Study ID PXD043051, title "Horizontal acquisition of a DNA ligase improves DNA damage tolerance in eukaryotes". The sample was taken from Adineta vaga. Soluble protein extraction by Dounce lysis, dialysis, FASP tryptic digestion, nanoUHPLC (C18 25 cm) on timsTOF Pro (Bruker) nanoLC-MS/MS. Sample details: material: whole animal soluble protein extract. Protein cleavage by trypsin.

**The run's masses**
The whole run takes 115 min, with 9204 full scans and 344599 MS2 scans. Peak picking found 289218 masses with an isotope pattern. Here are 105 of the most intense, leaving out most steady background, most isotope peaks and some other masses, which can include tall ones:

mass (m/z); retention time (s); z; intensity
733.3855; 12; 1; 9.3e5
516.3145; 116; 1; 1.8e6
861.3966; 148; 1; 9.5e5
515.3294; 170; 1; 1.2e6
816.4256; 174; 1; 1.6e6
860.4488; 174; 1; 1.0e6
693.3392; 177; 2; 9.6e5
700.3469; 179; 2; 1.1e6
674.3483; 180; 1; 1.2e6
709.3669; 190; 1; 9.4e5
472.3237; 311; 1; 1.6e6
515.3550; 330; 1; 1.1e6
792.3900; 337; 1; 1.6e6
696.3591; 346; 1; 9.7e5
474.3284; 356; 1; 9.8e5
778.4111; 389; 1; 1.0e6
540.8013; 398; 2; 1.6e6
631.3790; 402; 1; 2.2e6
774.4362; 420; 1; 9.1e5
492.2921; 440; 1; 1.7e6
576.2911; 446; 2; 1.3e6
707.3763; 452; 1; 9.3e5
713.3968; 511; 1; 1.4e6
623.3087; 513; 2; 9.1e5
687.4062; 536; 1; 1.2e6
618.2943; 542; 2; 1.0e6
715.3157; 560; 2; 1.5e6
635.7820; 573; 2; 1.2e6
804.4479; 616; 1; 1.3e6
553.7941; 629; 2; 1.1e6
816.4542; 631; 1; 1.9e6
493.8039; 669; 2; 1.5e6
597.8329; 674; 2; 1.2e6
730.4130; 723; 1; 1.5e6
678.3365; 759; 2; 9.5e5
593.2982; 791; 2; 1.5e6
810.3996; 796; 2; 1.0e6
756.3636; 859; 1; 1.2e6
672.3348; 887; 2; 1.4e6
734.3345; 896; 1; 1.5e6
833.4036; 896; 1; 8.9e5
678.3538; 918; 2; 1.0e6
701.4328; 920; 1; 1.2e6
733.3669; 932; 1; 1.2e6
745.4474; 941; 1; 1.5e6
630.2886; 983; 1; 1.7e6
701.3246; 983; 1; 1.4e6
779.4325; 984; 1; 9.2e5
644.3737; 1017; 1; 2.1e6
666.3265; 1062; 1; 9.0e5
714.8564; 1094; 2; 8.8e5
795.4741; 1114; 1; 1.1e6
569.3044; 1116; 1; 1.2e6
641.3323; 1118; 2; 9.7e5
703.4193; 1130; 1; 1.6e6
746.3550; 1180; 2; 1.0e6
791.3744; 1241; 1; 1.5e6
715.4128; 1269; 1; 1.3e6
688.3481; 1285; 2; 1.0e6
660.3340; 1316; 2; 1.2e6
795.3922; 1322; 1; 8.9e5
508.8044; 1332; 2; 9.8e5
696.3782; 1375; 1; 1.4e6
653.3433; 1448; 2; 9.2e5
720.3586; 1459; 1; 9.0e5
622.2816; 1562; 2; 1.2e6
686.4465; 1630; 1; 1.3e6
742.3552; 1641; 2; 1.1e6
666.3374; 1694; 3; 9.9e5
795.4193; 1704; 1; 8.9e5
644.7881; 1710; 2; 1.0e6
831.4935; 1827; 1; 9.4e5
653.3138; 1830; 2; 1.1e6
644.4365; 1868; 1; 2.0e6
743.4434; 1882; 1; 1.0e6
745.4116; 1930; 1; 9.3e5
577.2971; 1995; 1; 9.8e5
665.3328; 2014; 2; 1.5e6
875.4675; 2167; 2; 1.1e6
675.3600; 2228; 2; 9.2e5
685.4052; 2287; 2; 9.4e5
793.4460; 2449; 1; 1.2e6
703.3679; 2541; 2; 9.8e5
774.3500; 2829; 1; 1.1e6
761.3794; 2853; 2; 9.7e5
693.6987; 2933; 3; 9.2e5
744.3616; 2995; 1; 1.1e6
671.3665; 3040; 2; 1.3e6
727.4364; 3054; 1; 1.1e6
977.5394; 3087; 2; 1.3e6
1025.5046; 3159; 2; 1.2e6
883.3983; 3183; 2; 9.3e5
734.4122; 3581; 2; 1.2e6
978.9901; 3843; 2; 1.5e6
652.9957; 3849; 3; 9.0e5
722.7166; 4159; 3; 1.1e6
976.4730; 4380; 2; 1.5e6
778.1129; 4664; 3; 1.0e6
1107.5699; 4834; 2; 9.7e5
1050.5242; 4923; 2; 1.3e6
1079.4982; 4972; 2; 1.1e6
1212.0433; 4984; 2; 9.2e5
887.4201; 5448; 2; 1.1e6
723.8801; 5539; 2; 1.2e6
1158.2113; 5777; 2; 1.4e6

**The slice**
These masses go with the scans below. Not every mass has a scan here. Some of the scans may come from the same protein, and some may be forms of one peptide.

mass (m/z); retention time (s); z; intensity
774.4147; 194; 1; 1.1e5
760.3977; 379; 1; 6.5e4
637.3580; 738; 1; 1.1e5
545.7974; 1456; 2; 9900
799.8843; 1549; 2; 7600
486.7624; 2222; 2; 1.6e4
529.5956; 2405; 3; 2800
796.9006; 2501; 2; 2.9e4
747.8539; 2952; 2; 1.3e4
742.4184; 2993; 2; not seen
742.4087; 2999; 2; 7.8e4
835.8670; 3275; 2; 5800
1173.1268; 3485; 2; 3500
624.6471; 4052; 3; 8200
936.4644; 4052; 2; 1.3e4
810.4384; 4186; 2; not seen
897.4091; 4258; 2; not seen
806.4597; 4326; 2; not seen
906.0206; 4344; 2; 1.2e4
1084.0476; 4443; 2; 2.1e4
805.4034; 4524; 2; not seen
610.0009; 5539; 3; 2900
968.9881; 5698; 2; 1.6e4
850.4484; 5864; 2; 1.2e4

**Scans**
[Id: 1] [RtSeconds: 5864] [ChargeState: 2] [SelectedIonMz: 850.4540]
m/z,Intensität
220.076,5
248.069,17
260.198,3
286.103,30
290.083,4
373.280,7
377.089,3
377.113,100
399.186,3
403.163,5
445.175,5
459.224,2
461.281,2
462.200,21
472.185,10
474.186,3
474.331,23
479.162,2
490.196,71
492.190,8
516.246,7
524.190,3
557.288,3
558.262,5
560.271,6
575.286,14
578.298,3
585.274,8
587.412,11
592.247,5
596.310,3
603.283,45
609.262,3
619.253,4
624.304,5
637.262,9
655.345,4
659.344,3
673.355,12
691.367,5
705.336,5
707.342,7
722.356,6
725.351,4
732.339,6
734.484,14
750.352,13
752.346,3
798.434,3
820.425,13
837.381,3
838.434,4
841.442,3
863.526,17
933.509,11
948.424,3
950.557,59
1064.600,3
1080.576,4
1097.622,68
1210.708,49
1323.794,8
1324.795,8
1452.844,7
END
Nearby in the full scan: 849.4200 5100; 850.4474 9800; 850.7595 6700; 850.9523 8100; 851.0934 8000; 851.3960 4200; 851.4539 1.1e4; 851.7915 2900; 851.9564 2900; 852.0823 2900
Hits:
- SC(+57.02)EILFSEFLTILK - 0.99
Protein: Protein VAC14 homolog (EDS130_LOCUS10711, A0A814B0B9, Adineta ricciae)
Labelled peaks: 260.198: y2 | 373.280: y3 | 474.331: y4 | 587.412: y5 | 734.484: y6 | 863.526: y7 | 950.557: y8 | 1097.622: y9 | 1210.708: y10 | 1323.794: y11 | 1452.844: y12 | 248.069: b2 | 377.113: b3 | 490.196: b4 | 603.283: b5 | 750.352: b6 | 837.381: b7 | 798.434: y13-NH3++ | 472.185: b4-H2O | 585.274: b5-H2O | 732.339: b6-H2O | 948.424: b8-H2O | 220.076: a2 | 462.200: a4 | 575.286: a5 | 722.356: a6 | 841.442: p-H2O++ | 290.083: int(C(+57.02)E) | 403.163: int(C(+57.02)EI) | 516.246: int(C(+57.02)EIL) | 1324.795: y11 M+1

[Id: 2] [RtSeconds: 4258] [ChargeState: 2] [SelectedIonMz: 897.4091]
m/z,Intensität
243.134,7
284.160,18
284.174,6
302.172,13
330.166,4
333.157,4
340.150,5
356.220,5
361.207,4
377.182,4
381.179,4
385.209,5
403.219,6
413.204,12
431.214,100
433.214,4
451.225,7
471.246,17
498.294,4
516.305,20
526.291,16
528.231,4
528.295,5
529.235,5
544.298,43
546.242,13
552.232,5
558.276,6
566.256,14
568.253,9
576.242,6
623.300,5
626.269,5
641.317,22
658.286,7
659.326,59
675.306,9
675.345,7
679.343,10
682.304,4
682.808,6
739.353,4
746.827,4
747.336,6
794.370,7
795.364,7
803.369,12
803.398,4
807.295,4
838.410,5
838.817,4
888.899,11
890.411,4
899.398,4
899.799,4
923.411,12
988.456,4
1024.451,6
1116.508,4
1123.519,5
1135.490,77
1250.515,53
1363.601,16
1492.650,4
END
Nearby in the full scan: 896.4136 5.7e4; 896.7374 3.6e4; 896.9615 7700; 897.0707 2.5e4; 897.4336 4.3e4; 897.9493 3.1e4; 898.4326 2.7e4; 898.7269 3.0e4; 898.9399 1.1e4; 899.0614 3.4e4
Hits:
- TSLEIDPDEDLDFER - 0.99
Protein: Uncharacterized protein (EDS130_LOCUS8738, A0A813Y4E3, Adineta ricciae)
Labelled peaks: 566.256: y4 | 679.343: y5 | 794.370: y6 | 923.411: y7 | 1135.490: y9 | 568.253: y9++ | 1250.515: y10 | 1363.601: y11 | 682.304: y11++ | 1492.650: y12 | 746.827: y12++ | 803.369: y13++ | 302.172: b3 | 431.214: b4 | 544.298: b5 | 659.326: b6 | 433.214: y3-H2O | 284.160: b3-H2O | 413.204: b4-H2O | 526.291: b5-H2O | 641.317: b6-H2O | 403.219: a4 | 516.305: a5 | 888.899: p-NH3++ | 243.134: int(LE) | 330.166: int(SLE) | 356.220: int(LEI) | 471.246: int(LEID) | 682.808: y11++ M+1

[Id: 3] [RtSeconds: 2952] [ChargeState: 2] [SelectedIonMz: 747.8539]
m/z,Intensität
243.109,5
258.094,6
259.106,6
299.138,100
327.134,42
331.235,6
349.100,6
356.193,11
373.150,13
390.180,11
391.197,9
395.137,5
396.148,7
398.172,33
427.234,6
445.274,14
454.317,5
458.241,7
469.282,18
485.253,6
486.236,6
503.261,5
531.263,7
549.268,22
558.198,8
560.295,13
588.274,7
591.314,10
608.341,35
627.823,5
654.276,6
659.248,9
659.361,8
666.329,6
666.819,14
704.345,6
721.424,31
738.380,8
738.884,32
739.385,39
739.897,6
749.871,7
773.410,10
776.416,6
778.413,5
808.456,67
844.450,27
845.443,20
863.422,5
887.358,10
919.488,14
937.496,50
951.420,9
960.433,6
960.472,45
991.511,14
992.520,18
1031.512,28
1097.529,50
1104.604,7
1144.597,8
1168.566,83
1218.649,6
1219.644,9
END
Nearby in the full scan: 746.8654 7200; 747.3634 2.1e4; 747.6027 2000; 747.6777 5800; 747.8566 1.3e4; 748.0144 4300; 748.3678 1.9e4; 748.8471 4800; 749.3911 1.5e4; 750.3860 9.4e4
Hits:
- YYAC(+57.02)ESLYNIAK - 0.99
Protein: Protein VAC14 homolog (EDS130_LOCUS10711, A0A814B0B9, Adineta ricciae)
Labelled peaks: 331.235: y3 | 445.274: y4 | 608.341: y5 | 721.424: y6 | 808.456: y7 | 937.496: y8 | 1097.529: y9 | 549.268: y9++ | 1168.566: y10 | 327.134: b2 | 398.172: b3 | 558.198: b4 | 887.358: b7 | 591.314: y5-NH3 | 919.488: y8-H2O | 299.138: a2 | 391.197: int(LYN) | 395.137: int(YAC(+57.02))
Looks chimeric with: QFNLFANVRPC(+57.02)K/2 at m/z 747.39, with 390.180: b3 | 503.261: b4 | 560.295: y4 | 659.361: y5 | 773.410: y6 | 844.450: y7 | 991.511: y8 | 1104.604: y9

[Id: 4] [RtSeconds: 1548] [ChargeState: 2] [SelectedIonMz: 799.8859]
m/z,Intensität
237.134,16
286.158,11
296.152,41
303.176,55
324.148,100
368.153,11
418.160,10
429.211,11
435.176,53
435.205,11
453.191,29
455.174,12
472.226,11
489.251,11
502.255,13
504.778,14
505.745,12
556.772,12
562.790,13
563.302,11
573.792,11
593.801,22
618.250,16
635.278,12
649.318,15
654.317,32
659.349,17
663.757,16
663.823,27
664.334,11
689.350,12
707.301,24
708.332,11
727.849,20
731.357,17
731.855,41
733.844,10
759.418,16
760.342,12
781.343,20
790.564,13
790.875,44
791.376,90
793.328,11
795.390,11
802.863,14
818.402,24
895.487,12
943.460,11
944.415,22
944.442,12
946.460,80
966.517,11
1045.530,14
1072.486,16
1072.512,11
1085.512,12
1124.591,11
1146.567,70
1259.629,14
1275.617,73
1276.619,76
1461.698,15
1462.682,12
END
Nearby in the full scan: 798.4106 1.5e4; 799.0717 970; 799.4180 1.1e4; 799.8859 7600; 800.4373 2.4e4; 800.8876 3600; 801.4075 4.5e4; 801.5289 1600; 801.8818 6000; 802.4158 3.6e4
Hits:
- HWETVQENATVER - 0.99
Protein: Uncharacterized protein (EDS130_LOCUS8738, A0A813Y4E3, Adineta ricciae)
Labelled peaks: 689.350: y6 | 818.402: y7 | 946.460: y8 | 1045.530: y9 | 1146.567: y10 | 573.792: y10++ | 1275.617: y11 | 1461.698: y12 | 731.357: y12++ | 324.148: b2 | 453.191: b3 | 435.176: b3-H2O | 296.152: a2 | 790.875: p-H2O++ | 791.376: p-NH3++ | 1276.619: y11 M+1

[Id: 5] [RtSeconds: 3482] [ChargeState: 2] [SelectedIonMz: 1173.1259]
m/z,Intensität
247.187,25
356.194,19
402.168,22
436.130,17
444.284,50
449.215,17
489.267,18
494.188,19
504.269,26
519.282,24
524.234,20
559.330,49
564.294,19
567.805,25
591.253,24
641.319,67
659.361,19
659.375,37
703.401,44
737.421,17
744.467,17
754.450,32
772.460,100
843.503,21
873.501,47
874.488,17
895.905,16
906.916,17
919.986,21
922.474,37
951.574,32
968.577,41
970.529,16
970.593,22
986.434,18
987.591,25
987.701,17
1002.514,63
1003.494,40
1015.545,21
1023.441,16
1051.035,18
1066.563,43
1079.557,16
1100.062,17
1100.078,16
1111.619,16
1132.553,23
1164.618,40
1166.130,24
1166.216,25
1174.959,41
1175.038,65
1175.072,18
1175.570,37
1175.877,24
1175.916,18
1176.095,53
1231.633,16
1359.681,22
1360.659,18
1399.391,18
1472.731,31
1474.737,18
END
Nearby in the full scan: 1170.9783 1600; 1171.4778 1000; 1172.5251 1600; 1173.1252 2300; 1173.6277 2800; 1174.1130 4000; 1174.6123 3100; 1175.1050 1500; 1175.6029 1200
Hits:
- TLTGK(+57.02)TITLEVEPSDTIENVK - 0.40
Protein: Uncharacterized protein (EDS130_LOCUS8738, A0A813Y4E3, Adineta ricciae), if the peptide is right
Labelled peaks: 489.267: y4 | 703.401: y6 | 1002.514: y9 | 1359.681: y12 | 1472.731: y13 | 1015.545: y18++ | 659.375: b6 | 772.460: b7 | 873.501: b8 | 1100.078: b20++ | 754.450: b7-H2O | 968.577: b9-H2O | 919.986: b17-H2O++ | 744.467: a7 | 1164.618: p-NH3++

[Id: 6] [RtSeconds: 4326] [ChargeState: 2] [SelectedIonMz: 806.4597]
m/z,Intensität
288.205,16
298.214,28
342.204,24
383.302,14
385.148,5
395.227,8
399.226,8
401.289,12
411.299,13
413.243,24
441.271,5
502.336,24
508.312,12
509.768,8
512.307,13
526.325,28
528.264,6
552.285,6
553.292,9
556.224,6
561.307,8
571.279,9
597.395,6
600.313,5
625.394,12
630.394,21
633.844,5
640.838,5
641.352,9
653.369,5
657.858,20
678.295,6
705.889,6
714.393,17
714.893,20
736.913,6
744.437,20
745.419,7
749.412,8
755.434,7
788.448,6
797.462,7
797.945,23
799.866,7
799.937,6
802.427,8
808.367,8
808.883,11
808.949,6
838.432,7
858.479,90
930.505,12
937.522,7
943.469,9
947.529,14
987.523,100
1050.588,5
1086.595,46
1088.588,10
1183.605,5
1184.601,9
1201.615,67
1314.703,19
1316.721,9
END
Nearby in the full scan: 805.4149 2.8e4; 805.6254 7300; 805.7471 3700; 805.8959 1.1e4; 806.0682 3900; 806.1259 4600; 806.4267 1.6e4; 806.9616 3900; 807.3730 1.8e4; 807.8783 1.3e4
Hits:
- LALLDVENNQTLIR - 0.99
Protein: Protein VAC14 homolog (EDS130_LOCUS10711, A0A814B0B9, Adineta ricciae)
Labelled peaks: 288.205: y2 | 401.289: y3 | 502.336: y4 | 630.394: y5 | 744.437: y6 | 858.479: y7 | 987.523: y8 | 1086.595: y9 | 1201.615: y10 | 1314.703: y11 | 657.858: y11++ | 714.393: y12++ | 298.214: b3 | 411.299: b4 | 526.325: b5 | 625.394: b6 | 1183.605: y10-H2O | 1184.601: y10-NH3 | 705.889: y12-NH3++ | 508.312: b5-H2O | 383.302: a4 | 597.395: a6 | 797.462: p-H2O++ | 797.945: p-NH3++ | 342.204: int(LLD) | 413.243: int(ALLD) | 441.271: int(LLDV) | 714.893: y12++ M+1

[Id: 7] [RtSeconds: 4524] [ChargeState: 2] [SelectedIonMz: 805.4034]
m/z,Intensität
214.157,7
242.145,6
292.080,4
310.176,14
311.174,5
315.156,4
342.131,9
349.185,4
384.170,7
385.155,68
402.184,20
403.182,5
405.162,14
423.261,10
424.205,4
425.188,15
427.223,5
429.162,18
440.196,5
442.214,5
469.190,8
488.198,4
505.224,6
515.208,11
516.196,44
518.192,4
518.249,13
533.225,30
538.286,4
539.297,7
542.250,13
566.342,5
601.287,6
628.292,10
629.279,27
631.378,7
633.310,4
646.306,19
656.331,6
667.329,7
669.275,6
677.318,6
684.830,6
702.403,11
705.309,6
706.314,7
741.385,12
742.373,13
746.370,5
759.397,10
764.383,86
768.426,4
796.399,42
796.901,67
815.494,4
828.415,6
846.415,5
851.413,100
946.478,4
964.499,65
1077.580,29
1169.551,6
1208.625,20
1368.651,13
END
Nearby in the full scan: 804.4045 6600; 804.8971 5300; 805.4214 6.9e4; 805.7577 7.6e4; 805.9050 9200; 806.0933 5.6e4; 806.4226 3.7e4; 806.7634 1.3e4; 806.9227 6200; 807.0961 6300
Hits:
- QLC(+57.02)MLLSPEDIYK - 0.99
Protein: Protein VAC14 homolog (EDS130_LOCUS10711, A0A814B0B9, Adineta ricciae)
Labelled peaks: 310.176: y2 | 423.261: y3 | 538.286: y4 | 667.329: y5 | 764.383: y6 | 851.413: y7 | 964.499: y8 | 1077.580: y9 | 539.297: y9++ | 1208.625: y10 | 1368.651: y11 | 684.830: y11++ | 242.145: b2 | 402.184: b3 | 533.225: b4 | 646.306: b5 | 759.397: b6 | 846.415: b7 | 746.370: y6-H2O | 946.478: y8-H2O | 384.170: b3-H2O | 385.155: b3-NH3 | 515.208: b4-H2O | 516.196: b4-NH3 | 628.292: b5-H2O | 629.279: b5-NH3 | 742.373: b6-NH3 | 828.415: b7-H2O | 1169.551: b10-H2O | 214.157: a2 | 505.224: a4 | 796.399: p-H2O++ | 796.901: p-NH3++ | 292.080: int(C(+57.02)M) | 342.131: int(PED) | 405.162: int(LC(+57.02)M) | 429.162: int(SPED) | 518.249: int(LC(+57.02)ML)

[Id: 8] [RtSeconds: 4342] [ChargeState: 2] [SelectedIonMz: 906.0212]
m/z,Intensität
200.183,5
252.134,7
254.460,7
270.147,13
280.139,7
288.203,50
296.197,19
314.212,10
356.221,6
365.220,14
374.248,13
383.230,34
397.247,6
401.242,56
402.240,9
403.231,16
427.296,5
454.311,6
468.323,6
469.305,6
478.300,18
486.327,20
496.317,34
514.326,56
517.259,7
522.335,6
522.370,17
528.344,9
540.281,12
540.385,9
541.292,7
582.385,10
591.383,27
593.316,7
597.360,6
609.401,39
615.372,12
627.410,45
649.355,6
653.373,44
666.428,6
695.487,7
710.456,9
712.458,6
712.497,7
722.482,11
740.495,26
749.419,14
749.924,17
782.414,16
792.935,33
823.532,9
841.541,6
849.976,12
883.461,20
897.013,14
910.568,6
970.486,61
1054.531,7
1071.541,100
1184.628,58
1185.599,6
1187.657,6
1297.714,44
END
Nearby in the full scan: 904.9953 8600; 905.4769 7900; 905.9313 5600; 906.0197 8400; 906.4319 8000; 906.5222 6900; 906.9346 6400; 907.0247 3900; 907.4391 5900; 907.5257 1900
Hits:
- ILSSILLTSTELHDLR - 0.99
Protein: Protein VAC14 homolog (EDS130_LOCUS10711, A0A814B0B9, Adineta ricciae)
Labelled peaks: 288.203: y2 | 403.231: y3 | 540.281: y4 | 653.373: y5 | 782.414: y6 | 883.461: y7 | 970.486: y8 | 1071.541: y9 | 1184.628: y10 | 1297.714: y11 | 649.355: y11++ | 749.419: y13++ | 792.935: y14++ | 314.212: b3 | 401.242: b4 | 514.326: b5 | 627.410: b6 | 740.495: b7 | 841.541: b8 | 1054.531: y9-NH3 | 296.197: b3-H2O | 383.230: b4-H2O | 496.317: b5-H2O | 609.401: b6-H2O | 722.482: b7-H2O | 823.532: b8-H2O | 910.568: b9-H2O | 486.327: a5 | 712.497: a7 | 897.013: p-H2O++ | 749.924: y13++ M+1

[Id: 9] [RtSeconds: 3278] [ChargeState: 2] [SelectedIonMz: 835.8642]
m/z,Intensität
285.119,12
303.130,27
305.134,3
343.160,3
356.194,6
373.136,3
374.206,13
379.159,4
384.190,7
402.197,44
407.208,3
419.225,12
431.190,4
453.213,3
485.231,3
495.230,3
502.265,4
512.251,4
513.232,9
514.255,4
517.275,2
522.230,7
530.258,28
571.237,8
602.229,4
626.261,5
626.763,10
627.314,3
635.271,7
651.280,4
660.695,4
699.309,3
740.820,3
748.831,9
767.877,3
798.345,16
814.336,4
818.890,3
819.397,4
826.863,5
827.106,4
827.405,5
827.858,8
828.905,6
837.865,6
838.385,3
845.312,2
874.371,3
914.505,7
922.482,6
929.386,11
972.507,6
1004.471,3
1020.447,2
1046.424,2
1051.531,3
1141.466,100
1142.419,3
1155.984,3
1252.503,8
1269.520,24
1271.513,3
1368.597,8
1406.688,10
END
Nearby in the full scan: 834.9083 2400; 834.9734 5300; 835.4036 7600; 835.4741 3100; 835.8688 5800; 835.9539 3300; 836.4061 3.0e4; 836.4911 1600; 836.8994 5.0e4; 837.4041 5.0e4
Hits:
- SSQVQPDMFEDMTR - 0.99
Protein: a variant or close relative of Protein VAC14 homolog (EDS130_LOCUS10711, A0A814B0B9, Adineta ricciae)
Labelled peaks: 407.208: y3 | 522.230: y4 | 651.280: y5 | 798.345: y6 | 929.386: y7 | 1141.466: y9 | 571.237: y9++ | 1269.520: y10 | 635.271: y10++ | 1368.597: y11 | 748.831: y12++ | 303.130: b3 | 402.197: b4 | 530.258: b5 | 627.314: b6 | 1020.447: b9 | 1252.503: y10-NH3 | 626.261: y10-H2O++ | 285.119: b3-H2O | 384.190: b4-H2O | 512.251: b5-H2O | 513.232: b5-NH3 | 374.206: a4 | 502.265: a5 | 826.863: p-H2O++ | 356.194: int(QVQ)

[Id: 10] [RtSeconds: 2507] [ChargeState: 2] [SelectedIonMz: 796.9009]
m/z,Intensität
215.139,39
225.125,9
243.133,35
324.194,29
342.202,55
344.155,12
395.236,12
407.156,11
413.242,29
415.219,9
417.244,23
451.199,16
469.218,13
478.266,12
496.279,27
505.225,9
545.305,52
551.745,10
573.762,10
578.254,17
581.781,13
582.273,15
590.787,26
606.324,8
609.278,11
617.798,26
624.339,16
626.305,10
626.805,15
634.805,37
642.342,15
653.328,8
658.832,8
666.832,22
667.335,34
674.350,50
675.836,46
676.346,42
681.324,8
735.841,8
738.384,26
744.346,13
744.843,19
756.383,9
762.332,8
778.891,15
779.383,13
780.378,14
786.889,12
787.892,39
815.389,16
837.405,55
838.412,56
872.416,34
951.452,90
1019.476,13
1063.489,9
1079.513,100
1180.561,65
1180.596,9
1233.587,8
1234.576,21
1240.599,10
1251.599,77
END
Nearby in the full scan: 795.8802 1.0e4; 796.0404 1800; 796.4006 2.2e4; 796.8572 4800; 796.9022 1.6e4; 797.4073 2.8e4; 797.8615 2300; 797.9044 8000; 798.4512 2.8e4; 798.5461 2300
Hits: no peptide assigned

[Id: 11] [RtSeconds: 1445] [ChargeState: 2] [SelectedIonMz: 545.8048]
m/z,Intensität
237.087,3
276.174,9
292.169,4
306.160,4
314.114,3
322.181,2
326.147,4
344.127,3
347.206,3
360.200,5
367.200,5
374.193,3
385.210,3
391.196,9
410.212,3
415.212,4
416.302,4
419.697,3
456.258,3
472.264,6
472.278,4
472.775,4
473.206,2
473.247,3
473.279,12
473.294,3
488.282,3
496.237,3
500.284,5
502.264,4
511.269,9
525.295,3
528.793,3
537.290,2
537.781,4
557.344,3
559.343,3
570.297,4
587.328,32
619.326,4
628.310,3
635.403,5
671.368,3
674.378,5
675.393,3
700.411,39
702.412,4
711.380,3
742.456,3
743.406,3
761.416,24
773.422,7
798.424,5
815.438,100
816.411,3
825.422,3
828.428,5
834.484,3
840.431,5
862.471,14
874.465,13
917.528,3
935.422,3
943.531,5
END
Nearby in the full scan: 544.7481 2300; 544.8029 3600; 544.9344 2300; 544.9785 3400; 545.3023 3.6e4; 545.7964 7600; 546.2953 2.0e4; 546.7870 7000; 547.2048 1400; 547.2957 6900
Hits:
- FKDLNLGQR - 0.99
Protein: Uncharacterized protein (EDS130_LOCUS8738, A0A813Y4E3, Adineta ricciae)
Labelled peaks: 360.200: y3 | 473.279: y4 | 587.328: y5 | 700.411: y6 | 815.438: y7 | 943.531: y8 | 472.264: y8++ | 276.174: b2 | 391.196: b3 | 456.258: y4-NH3 | 570.297: y5-NH3 | 798.424: y7-NH3 | 537.290: p-NH3++

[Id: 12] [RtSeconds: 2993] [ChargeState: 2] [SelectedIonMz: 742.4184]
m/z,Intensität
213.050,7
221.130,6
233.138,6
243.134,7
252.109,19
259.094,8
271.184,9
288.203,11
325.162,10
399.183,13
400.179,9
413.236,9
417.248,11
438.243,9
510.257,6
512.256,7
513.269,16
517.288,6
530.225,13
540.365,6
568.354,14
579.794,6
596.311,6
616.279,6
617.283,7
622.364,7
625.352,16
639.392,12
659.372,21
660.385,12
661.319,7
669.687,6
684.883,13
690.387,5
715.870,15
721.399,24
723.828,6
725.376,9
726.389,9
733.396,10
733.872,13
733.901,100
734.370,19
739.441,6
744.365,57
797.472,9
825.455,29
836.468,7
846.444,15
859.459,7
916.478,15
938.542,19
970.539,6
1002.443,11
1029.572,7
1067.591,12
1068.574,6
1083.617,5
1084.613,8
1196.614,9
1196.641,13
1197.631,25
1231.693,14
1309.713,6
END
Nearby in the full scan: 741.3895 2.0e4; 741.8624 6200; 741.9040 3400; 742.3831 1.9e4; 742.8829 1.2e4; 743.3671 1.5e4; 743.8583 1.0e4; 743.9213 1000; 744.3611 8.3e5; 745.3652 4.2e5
Hits:
- RANLIAGEIEELR - 0.75
Labelled peaks: 288.203: y2 | 417.248: y3 | 659.372: y5 | 916.478: y8 | 1029.572: y9 | 568.354: b5 | 639.392: b6 | 825.455: b8 | 413.236: b8++ | 938.542: b9 | 1067.591: b10 | 1196.614: b11 | 1309.713: b12 | 325.162: b3-NH3 | 438.243: b4-NH3 | 622.364: b6-NH3 | 540.365: a5 | 733.396: p-H2O++ | 733.901: p-NH3++

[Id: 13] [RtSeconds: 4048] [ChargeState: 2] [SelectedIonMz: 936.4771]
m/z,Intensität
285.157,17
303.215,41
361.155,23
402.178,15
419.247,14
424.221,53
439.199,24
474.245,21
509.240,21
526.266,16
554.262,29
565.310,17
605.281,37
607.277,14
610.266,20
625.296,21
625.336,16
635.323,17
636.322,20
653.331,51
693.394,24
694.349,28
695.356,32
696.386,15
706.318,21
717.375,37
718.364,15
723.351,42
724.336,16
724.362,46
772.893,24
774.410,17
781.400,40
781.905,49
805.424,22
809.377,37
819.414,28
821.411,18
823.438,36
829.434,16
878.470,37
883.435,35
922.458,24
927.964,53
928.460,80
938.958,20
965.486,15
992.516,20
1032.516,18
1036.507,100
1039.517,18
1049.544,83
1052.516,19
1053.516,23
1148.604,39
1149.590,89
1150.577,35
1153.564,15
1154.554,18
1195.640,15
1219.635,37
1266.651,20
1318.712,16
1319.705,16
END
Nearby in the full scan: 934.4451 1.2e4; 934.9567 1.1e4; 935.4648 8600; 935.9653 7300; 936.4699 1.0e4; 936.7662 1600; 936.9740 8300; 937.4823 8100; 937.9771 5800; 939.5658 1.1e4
Hits:
- FTSAFVAVGNGQGLVGYGK - 0.90
Protein: a variant or close relative of Uncharacterized protein (EDS130_LOCUS8738, A0A813Y4E3, Adineta ricciae)
Labelled peaks: 424.221: y4 | 693.394: y7 | 878.470: y9 | 992.516: y10 | 1049.544: y11 | 1148.604: y12 | 1219.635: y13 | 1318.712: y14 | 554.262: b5 | 653.331: b6 | 724.362: b7 | 823.438: b8 | 1032.516: y11-NH3 | 635.323: b6-H2O | 805.424: b8-H2O | 526.266: a5 | 625.336: a6 | 927.964: p-NH3++ | 928.460: p-NH3++ M+1 | 1319.705: y14 M+1

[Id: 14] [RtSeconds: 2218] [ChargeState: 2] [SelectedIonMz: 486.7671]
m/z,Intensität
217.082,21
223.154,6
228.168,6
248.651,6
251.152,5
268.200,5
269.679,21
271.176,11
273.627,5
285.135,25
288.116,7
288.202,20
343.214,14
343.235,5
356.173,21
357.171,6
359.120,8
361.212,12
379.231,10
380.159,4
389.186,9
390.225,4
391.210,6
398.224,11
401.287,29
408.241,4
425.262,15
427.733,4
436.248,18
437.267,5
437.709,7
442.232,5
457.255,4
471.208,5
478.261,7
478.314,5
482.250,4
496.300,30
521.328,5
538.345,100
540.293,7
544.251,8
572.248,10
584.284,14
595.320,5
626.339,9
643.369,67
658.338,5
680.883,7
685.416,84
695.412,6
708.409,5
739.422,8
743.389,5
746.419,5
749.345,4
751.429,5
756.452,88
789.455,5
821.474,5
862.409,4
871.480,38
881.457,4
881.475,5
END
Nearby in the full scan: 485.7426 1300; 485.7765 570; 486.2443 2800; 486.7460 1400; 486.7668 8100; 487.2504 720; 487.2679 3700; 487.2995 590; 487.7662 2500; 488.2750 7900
Hits:
- TDAFHILR - 0.99
Protein: Protein VAC14 homolog (EDS130_LOCUS10711, A0A814B0B9, Adineta ricciae)
Labelled peaks: 288.202: y2 | 401.287: y3 | 538.345: y4 | 269.679: y4++ | 685.416: y5 | 343.214: y5++ | 756.452: y6 | 871.480: y7 | 436.248: y7++ | 217.082: b2 | 288.116: b3 | 572.248: b5 | 271.176: y2-NH3 | 521.328: y4-NH3 | 739.422: y6-NH3 | 427.733: y7-NH3++ | 544.251: a5 | 478.261: p-NH3++ | 223.154: int(HI-CO) | 251.152: int(HI) | 285.135: int(FH) | 356.173: int(AFH)

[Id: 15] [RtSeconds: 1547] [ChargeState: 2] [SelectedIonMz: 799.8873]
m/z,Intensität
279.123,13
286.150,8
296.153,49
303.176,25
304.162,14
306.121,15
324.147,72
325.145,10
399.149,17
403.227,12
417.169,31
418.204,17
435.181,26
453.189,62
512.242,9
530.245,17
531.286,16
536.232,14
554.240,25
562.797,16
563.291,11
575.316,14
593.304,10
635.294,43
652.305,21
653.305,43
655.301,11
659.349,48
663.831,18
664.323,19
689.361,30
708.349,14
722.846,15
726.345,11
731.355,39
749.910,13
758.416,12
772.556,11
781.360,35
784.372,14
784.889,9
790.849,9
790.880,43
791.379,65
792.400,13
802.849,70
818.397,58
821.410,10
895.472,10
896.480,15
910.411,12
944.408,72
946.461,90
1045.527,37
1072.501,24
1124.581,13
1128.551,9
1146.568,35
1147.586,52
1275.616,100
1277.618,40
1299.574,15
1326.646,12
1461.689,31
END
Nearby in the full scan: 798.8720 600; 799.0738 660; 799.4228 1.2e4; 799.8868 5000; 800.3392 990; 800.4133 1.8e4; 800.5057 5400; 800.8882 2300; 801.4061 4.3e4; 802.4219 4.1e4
Same precursor as scan 4 and at about the same time. Recurring here: scan 4's y6, y7, y8, y9, y10, y11, y12 and y12++.
Hits:
- HWETVQENATVER - 0.99
Protein: Uncharacterized protein (EDS130_LOCUS8738, A0A813Y4E3, Adineta ricciae)
Labelled peaks: 304.162: y2 | 403.227: y3 | 575.316: y5 | 689.361: y6 | 818.397: y7 | 946.461: y8 | 1045.527: y9 | 1146.568: y10 | 1275.616: y11 | 1461.689: y12 | 731.355: y12++ | 324.147: b2 | 453.189: b3 | 554.240: b4 | 653.305: b5 | 781.360: b6 | 910.411: b7 | 286.150: y2-H2O | 1128.551: y10-H2O | 722.846: y12-NH3++ | 435.181: b3-H2O | 536.232: b4-H2O | 635.294: b5-H2O | 296.153: a2 | 790.880: p-H2O++ | 791.379: p-NH3++

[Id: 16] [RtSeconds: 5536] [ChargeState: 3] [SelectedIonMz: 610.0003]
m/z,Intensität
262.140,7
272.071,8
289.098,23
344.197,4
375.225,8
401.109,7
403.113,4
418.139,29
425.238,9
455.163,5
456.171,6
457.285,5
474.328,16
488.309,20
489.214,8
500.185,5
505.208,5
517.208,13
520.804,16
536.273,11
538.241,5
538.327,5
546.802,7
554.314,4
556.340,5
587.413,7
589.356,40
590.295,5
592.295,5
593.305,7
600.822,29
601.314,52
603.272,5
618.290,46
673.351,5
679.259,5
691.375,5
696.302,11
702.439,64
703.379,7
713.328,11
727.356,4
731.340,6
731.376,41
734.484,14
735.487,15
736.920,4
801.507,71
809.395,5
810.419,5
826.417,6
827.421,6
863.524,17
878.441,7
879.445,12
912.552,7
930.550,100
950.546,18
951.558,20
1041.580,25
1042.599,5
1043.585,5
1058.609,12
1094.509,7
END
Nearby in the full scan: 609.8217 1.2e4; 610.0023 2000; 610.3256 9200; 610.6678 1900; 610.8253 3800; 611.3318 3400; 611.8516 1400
Relative to scan 1, this peptide measures about 128.09 Da heavier. Recurring here: that scan's y4, y5, y6, y7 and y8. Moved by the same mass: that scan's b3 to 505.208 (b4 here), b4 to 618.290 (b5 here), b5 to 731.376 (b6 here), b6 to 878.441 (b7 here).
Hits:
- KSC(+57.02)EILFSEFLTILK - 0.99
Protein: Protein VAC14 homolog (EDS130_LOCUS10711, A0A814B0B9, Adineta ricciae)
Labelled peaks: 474.328: y4 | 587.413: y5 | 734.484: y6 | 863.524: y7 | 950.546: y8 | 505.208: b4 | 618.290: b5 | 731.376: b6 | 878.441: b7 | 1094.509: b9 | 590.295: a5 | 703.379: a6 | 951.558: y8 M+1

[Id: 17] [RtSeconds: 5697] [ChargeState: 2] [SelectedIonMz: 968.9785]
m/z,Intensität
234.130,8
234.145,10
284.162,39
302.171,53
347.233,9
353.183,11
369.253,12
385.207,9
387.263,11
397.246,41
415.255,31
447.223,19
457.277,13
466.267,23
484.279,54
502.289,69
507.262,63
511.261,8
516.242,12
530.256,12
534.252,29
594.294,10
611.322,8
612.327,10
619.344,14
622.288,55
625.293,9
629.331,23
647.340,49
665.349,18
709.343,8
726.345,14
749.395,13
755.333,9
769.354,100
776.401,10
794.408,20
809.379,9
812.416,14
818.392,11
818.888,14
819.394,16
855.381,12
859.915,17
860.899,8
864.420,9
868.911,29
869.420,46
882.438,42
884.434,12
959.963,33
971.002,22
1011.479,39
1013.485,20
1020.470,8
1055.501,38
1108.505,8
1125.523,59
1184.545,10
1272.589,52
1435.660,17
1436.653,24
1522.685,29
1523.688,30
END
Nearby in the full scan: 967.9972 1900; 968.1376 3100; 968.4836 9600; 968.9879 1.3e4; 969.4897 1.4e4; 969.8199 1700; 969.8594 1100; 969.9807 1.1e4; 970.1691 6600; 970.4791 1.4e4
Hits:
- TVTLSYFNEIFDC(+57.02)LSK - 0.99
Protein: Protein VAC14 homolog (EDS130_LOCUS10711, A0A814B0B9, Adineta ricciae)
Labelled peaks: 234.145: y2 | 347.233: y3 | 507.262: y4 | 622.288: y5 | 769.354: y6 | 882.438: y7 | 1011.479: y8 | 1125.523: y9 | 1272.589: y10 | 1435.660: y11 | 1522.685: y12 | 818.392: y13++ | 868.911: y14++ | 302.171: b3 | 415.255: b4 | 502.289: b5 | 665.349: b6 | 812.416: b7 | 1055.501: b9 | 864.420: y7-H2O | 1108.505: y9-NH3 | 809.379: y13-H2O++ | 859.915: y14-H2O++ | 284.162: b3-H2O | 397.246: b4-H2O | 484.279: b5-H2O | 647.340: b6-H2O | 794.408: b7-H2O | 959.963: p-H2O++ | 818.888: y13++ M+1 | 819.394: y13++ M+2 | 869.420: y14++ M+1 | 1436.653: y11 M+1 | 1523.688: y12 M+1

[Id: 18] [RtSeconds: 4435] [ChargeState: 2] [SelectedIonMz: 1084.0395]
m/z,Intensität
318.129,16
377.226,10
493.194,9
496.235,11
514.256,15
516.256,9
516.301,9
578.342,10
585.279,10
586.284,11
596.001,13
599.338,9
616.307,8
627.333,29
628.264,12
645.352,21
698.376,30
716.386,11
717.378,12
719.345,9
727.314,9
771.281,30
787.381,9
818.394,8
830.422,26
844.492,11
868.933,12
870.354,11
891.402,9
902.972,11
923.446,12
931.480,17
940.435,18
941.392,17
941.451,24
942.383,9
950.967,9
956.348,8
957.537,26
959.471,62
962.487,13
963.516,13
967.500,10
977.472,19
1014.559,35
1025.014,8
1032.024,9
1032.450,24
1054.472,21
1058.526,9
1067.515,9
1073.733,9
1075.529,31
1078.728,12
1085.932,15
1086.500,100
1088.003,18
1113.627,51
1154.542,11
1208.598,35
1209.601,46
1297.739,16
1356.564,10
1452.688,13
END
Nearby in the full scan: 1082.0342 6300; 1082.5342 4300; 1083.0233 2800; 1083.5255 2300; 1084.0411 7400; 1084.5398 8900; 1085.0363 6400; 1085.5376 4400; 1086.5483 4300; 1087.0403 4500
Hits:
- TLSETLANEPDSNFASIMVK - 0.90
Protein: Protein VAC14 homolog (EDS130_LOCUS10711, A0A814B0B9, Adineta ricciae)
Labelled peaks: 377.226: y3 | 1208.598: y11 | 818.394: y15++ | 868.933: y16++ | 645.352: b6 | 716.386: b7 | 830.422: b8 | 959.471: b9 | 1025.014: y19-NH3++ | 514.256: b5-H2O | 627.333: b6-H2O | 698.376: b7-H2O | 941.451: b9-H2O | 1154.542: b11-NH3 | 931.480: a9 | 1075.529: p-NH3++ | 318.129: int(SET) | 1209.601: y11 M+1

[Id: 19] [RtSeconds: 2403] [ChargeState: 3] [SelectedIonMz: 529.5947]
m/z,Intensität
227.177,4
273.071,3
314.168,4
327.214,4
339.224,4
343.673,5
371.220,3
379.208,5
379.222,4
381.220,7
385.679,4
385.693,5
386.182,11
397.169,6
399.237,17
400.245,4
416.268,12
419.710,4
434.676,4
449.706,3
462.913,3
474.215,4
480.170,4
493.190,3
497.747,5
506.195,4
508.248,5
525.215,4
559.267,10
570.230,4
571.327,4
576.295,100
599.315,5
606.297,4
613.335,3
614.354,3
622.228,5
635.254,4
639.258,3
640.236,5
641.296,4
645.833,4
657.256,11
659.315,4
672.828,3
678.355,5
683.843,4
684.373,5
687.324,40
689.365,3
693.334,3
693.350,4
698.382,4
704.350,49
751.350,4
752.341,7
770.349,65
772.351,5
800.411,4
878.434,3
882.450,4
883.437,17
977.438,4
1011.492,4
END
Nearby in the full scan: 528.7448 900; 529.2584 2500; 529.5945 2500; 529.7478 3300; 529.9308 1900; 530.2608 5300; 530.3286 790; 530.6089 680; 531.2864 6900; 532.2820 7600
Hits: unassigned

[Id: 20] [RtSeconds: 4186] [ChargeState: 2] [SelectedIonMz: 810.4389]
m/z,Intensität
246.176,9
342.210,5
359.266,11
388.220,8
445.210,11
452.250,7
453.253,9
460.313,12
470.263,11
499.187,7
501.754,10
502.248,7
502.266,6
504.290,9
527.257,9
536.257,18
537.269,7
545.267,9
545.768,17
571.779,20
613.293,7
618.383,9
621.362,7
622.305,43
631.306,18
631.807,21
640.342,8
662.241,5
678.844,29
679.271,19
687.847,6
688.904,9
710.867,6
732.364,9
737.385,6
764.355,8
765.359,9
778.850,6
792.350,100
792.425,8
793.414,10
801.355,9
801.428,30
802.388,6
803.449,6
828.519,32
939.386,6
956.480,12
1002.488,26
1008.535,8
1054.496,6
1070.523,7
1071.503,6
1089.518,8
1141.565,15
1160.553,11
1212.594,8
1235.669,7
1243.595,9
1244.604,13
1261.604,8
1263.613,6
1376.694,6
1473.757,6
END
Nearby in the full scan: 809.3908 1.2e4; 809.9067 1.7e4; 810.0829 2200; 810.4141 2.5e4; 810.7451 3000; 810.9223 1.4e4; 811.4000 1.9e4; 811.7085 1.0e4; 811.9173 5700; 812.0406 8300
Hits:
- (+42.01)-SDRDYLPLSATLVK - 0.99
Protein: Protein VAC14 homolog (EDS130_LOCUS10711, A0A814B0B9, Adineta ricciae)
Labelled peaks: 359.266: y3 | 460.313: y4 | 618.383: y6 | 828.519: y8 | 679.271: b5 | 792.350: b6 | 445.210: b7++ | 1002.488: b8 | 501.754: b8++ | 1089.518: b9 | 545.267: b9++ | 1160.553: b10 | 1261.604: b11 | 631.306: b11++ | 687.847: b12++ | 1473.757: b13 | 737.385: b13++ | 662.241: b5-NH3 | 1071.503: b9-H2O | 536.257: b9-H2O++ | 571.779: b10-H2O++ | 1243.595: b11-H2O | 622.305: b11-H2O++ | 678.844: b12-H2O++ | 764.355: a6 | 801.428: p-H2O++ | 470.263: int(PLSAT) | 631.807: b11++ M+1 | 1244.604: b11-H2O M+1

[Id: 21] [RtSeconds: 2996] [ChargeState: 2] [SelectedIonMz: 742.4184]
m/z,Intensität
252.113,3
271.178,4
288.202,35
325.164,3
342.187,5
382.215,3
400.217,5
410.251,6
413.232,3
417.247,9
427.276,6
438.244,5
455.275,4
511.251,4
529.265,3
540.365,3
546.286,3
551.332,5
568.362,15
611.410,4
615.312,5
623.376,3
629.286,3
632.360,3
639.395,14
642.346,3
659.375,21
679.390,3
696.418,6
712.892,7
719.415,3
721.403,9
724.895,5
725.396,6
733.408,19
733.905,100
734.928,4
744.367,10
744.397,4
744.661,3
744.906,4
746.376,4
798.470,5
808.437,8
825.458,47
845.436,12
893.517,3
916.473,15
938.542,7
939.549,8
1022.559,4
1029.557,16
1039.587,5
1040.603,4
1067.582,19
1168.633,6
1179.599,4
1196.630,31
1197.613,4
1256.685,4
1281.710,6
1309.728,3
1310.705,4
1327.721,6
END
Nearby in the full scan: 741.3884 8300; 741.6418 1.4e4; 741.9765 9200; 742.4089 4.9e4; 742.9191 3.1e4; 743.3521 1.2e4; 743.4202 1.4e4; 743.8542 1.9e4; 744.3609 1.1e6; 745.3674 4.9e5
Hits:
- RANLIAGEIEELR - 0.75
Labelled peaks: 288.202: y2 | 417.247: y3 | 546.286: y4 | 659.375: y5 | 845.436: y7 | 916.473: y8 | 1029.557: y9 | 1256.685: y11 | 1327.721: y12 | 342.187: b3 | 455.275: b4 | 568.362: b5 | 639.395: b6 | 696.418: b7 | 825.458: b8 | 413.232: b8++ | 938.542: b9 | 1067.582: b10 | 1196.630: b11 | 1309.728: b12 | 271.178: y2-NH3 | 400.217: y3-NH3 | 529.265: y4-NH3 | 642.346: y5-NH3 | 1310.705: y12-NH3 | 325.164: b3-NH3 | 438.244: b4-NH3 | 551.332: b5-NH3 | 679.390: b7-NH3 | 808.437: b8-NH3 | 1179.599: b11-NH3 | 427.276: a4 | 540.365: a5 | 1039.587: a10 | 1168.633: a11 | 1281.710: a12 | 733.408: p-H2O++ | 733.905: p-NH3++ | 939.549: b9 M+1

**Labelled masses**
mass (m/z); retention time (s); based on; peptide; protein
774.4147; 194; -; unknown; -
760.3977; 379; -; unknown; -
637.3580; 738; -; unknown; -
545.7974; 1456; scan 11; FKDLNLGQR; Uncharacterized protein (A0A813Y4E3)
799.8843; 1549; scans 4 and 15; HWETVQENATVER; Uncharacterized protein (A0A813Y4E3)
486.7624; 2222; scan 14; TDAFHILR; Protein VAC14 homolog (A0A814B0B9)
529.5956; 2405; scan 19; unknown; -
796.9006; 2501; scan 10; unknown; -
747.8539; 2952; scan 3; YYAC(+57.02)ESLYNIAK; Protein VAC14 homolog (A0A814B0B9)
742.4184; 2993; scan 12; RANLIAGEIEELR (uncertain); -
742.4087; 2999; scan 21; RANLIAGEIEELR (uncertain); -
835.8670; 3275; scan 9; SSQVQPDMFEDMTR; a variant or close relative of Protein VAC14 homolog (A0A814B0B9)
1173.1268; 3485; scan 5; TLTGK(+57.02)TITLEVEPSDTIENVK (only a guess); Uncharacterized protein (A0A813Y4E3), if the peptide is right
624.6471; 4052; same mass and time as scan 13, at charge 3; FTSAFVAVGNGQGLVGYGK; a variant or close relative of Uncharacterized protein (A0A813Y4E3)
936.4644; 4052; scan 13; FTSAFVAVGNGQGLVGYGK; a variant or close relative of Uncharacterized protein (A0A813Y4E3)
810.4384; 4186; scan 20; (+42.01)-SDRDYLPLSATLVK; Protein VAC14 homolog (A0A814B0B9)
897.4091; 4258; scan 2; TSLEIDPDEDLDFER; Uncharacterized protein (A0A813Y4E3)
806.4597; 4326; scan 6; LALLDVENNQTLIR; Protein VAC14 homolog (A0A814B0B9)
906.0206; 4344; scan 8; ILSSILLTSTELHDLR; Protein VAC14 homolog (A0A814B0B9)
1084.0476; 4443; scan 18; TLSETLANEPDSNFASIMVK; Protein VAC14 homolog (A0A814B0B9)
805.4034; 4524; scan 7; QLC(+57.02)MLLSPEDIYK; Protein VAC14 homolog (A0A814B0B9)
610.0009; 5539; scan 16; KSC(+57.02)EILFSEFLTILK; Protein VAC14 homolog (A0A814B0B9)
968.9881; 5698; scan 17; TVTLSYFNEIFDC(+57.02)LSK; Protein VAC14 homolog (A0A814B0B9)
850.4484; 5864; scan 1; SC(+57.02)EILFSEFLTILK; Protein VAC14 homolog (A0A814B0B9)

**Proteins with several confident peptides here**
- Scans 1, 3, 6, 7, 8, 9, 14, 16, 17, 18 and 20: 11 peptides of Protein VAC14 homolog (EDS130_LOCUS10711, A0A814B0B9, Adineta ricciae) or of its close relatives.
- Scans 2, 4, 11, 13 and 15: 4 peptides of Uncharacterized protein (EDS130_LOCUS8738, A0A813Y4E3, Adineta ricciae) or of its close relatives. Scan 5 may belong here too.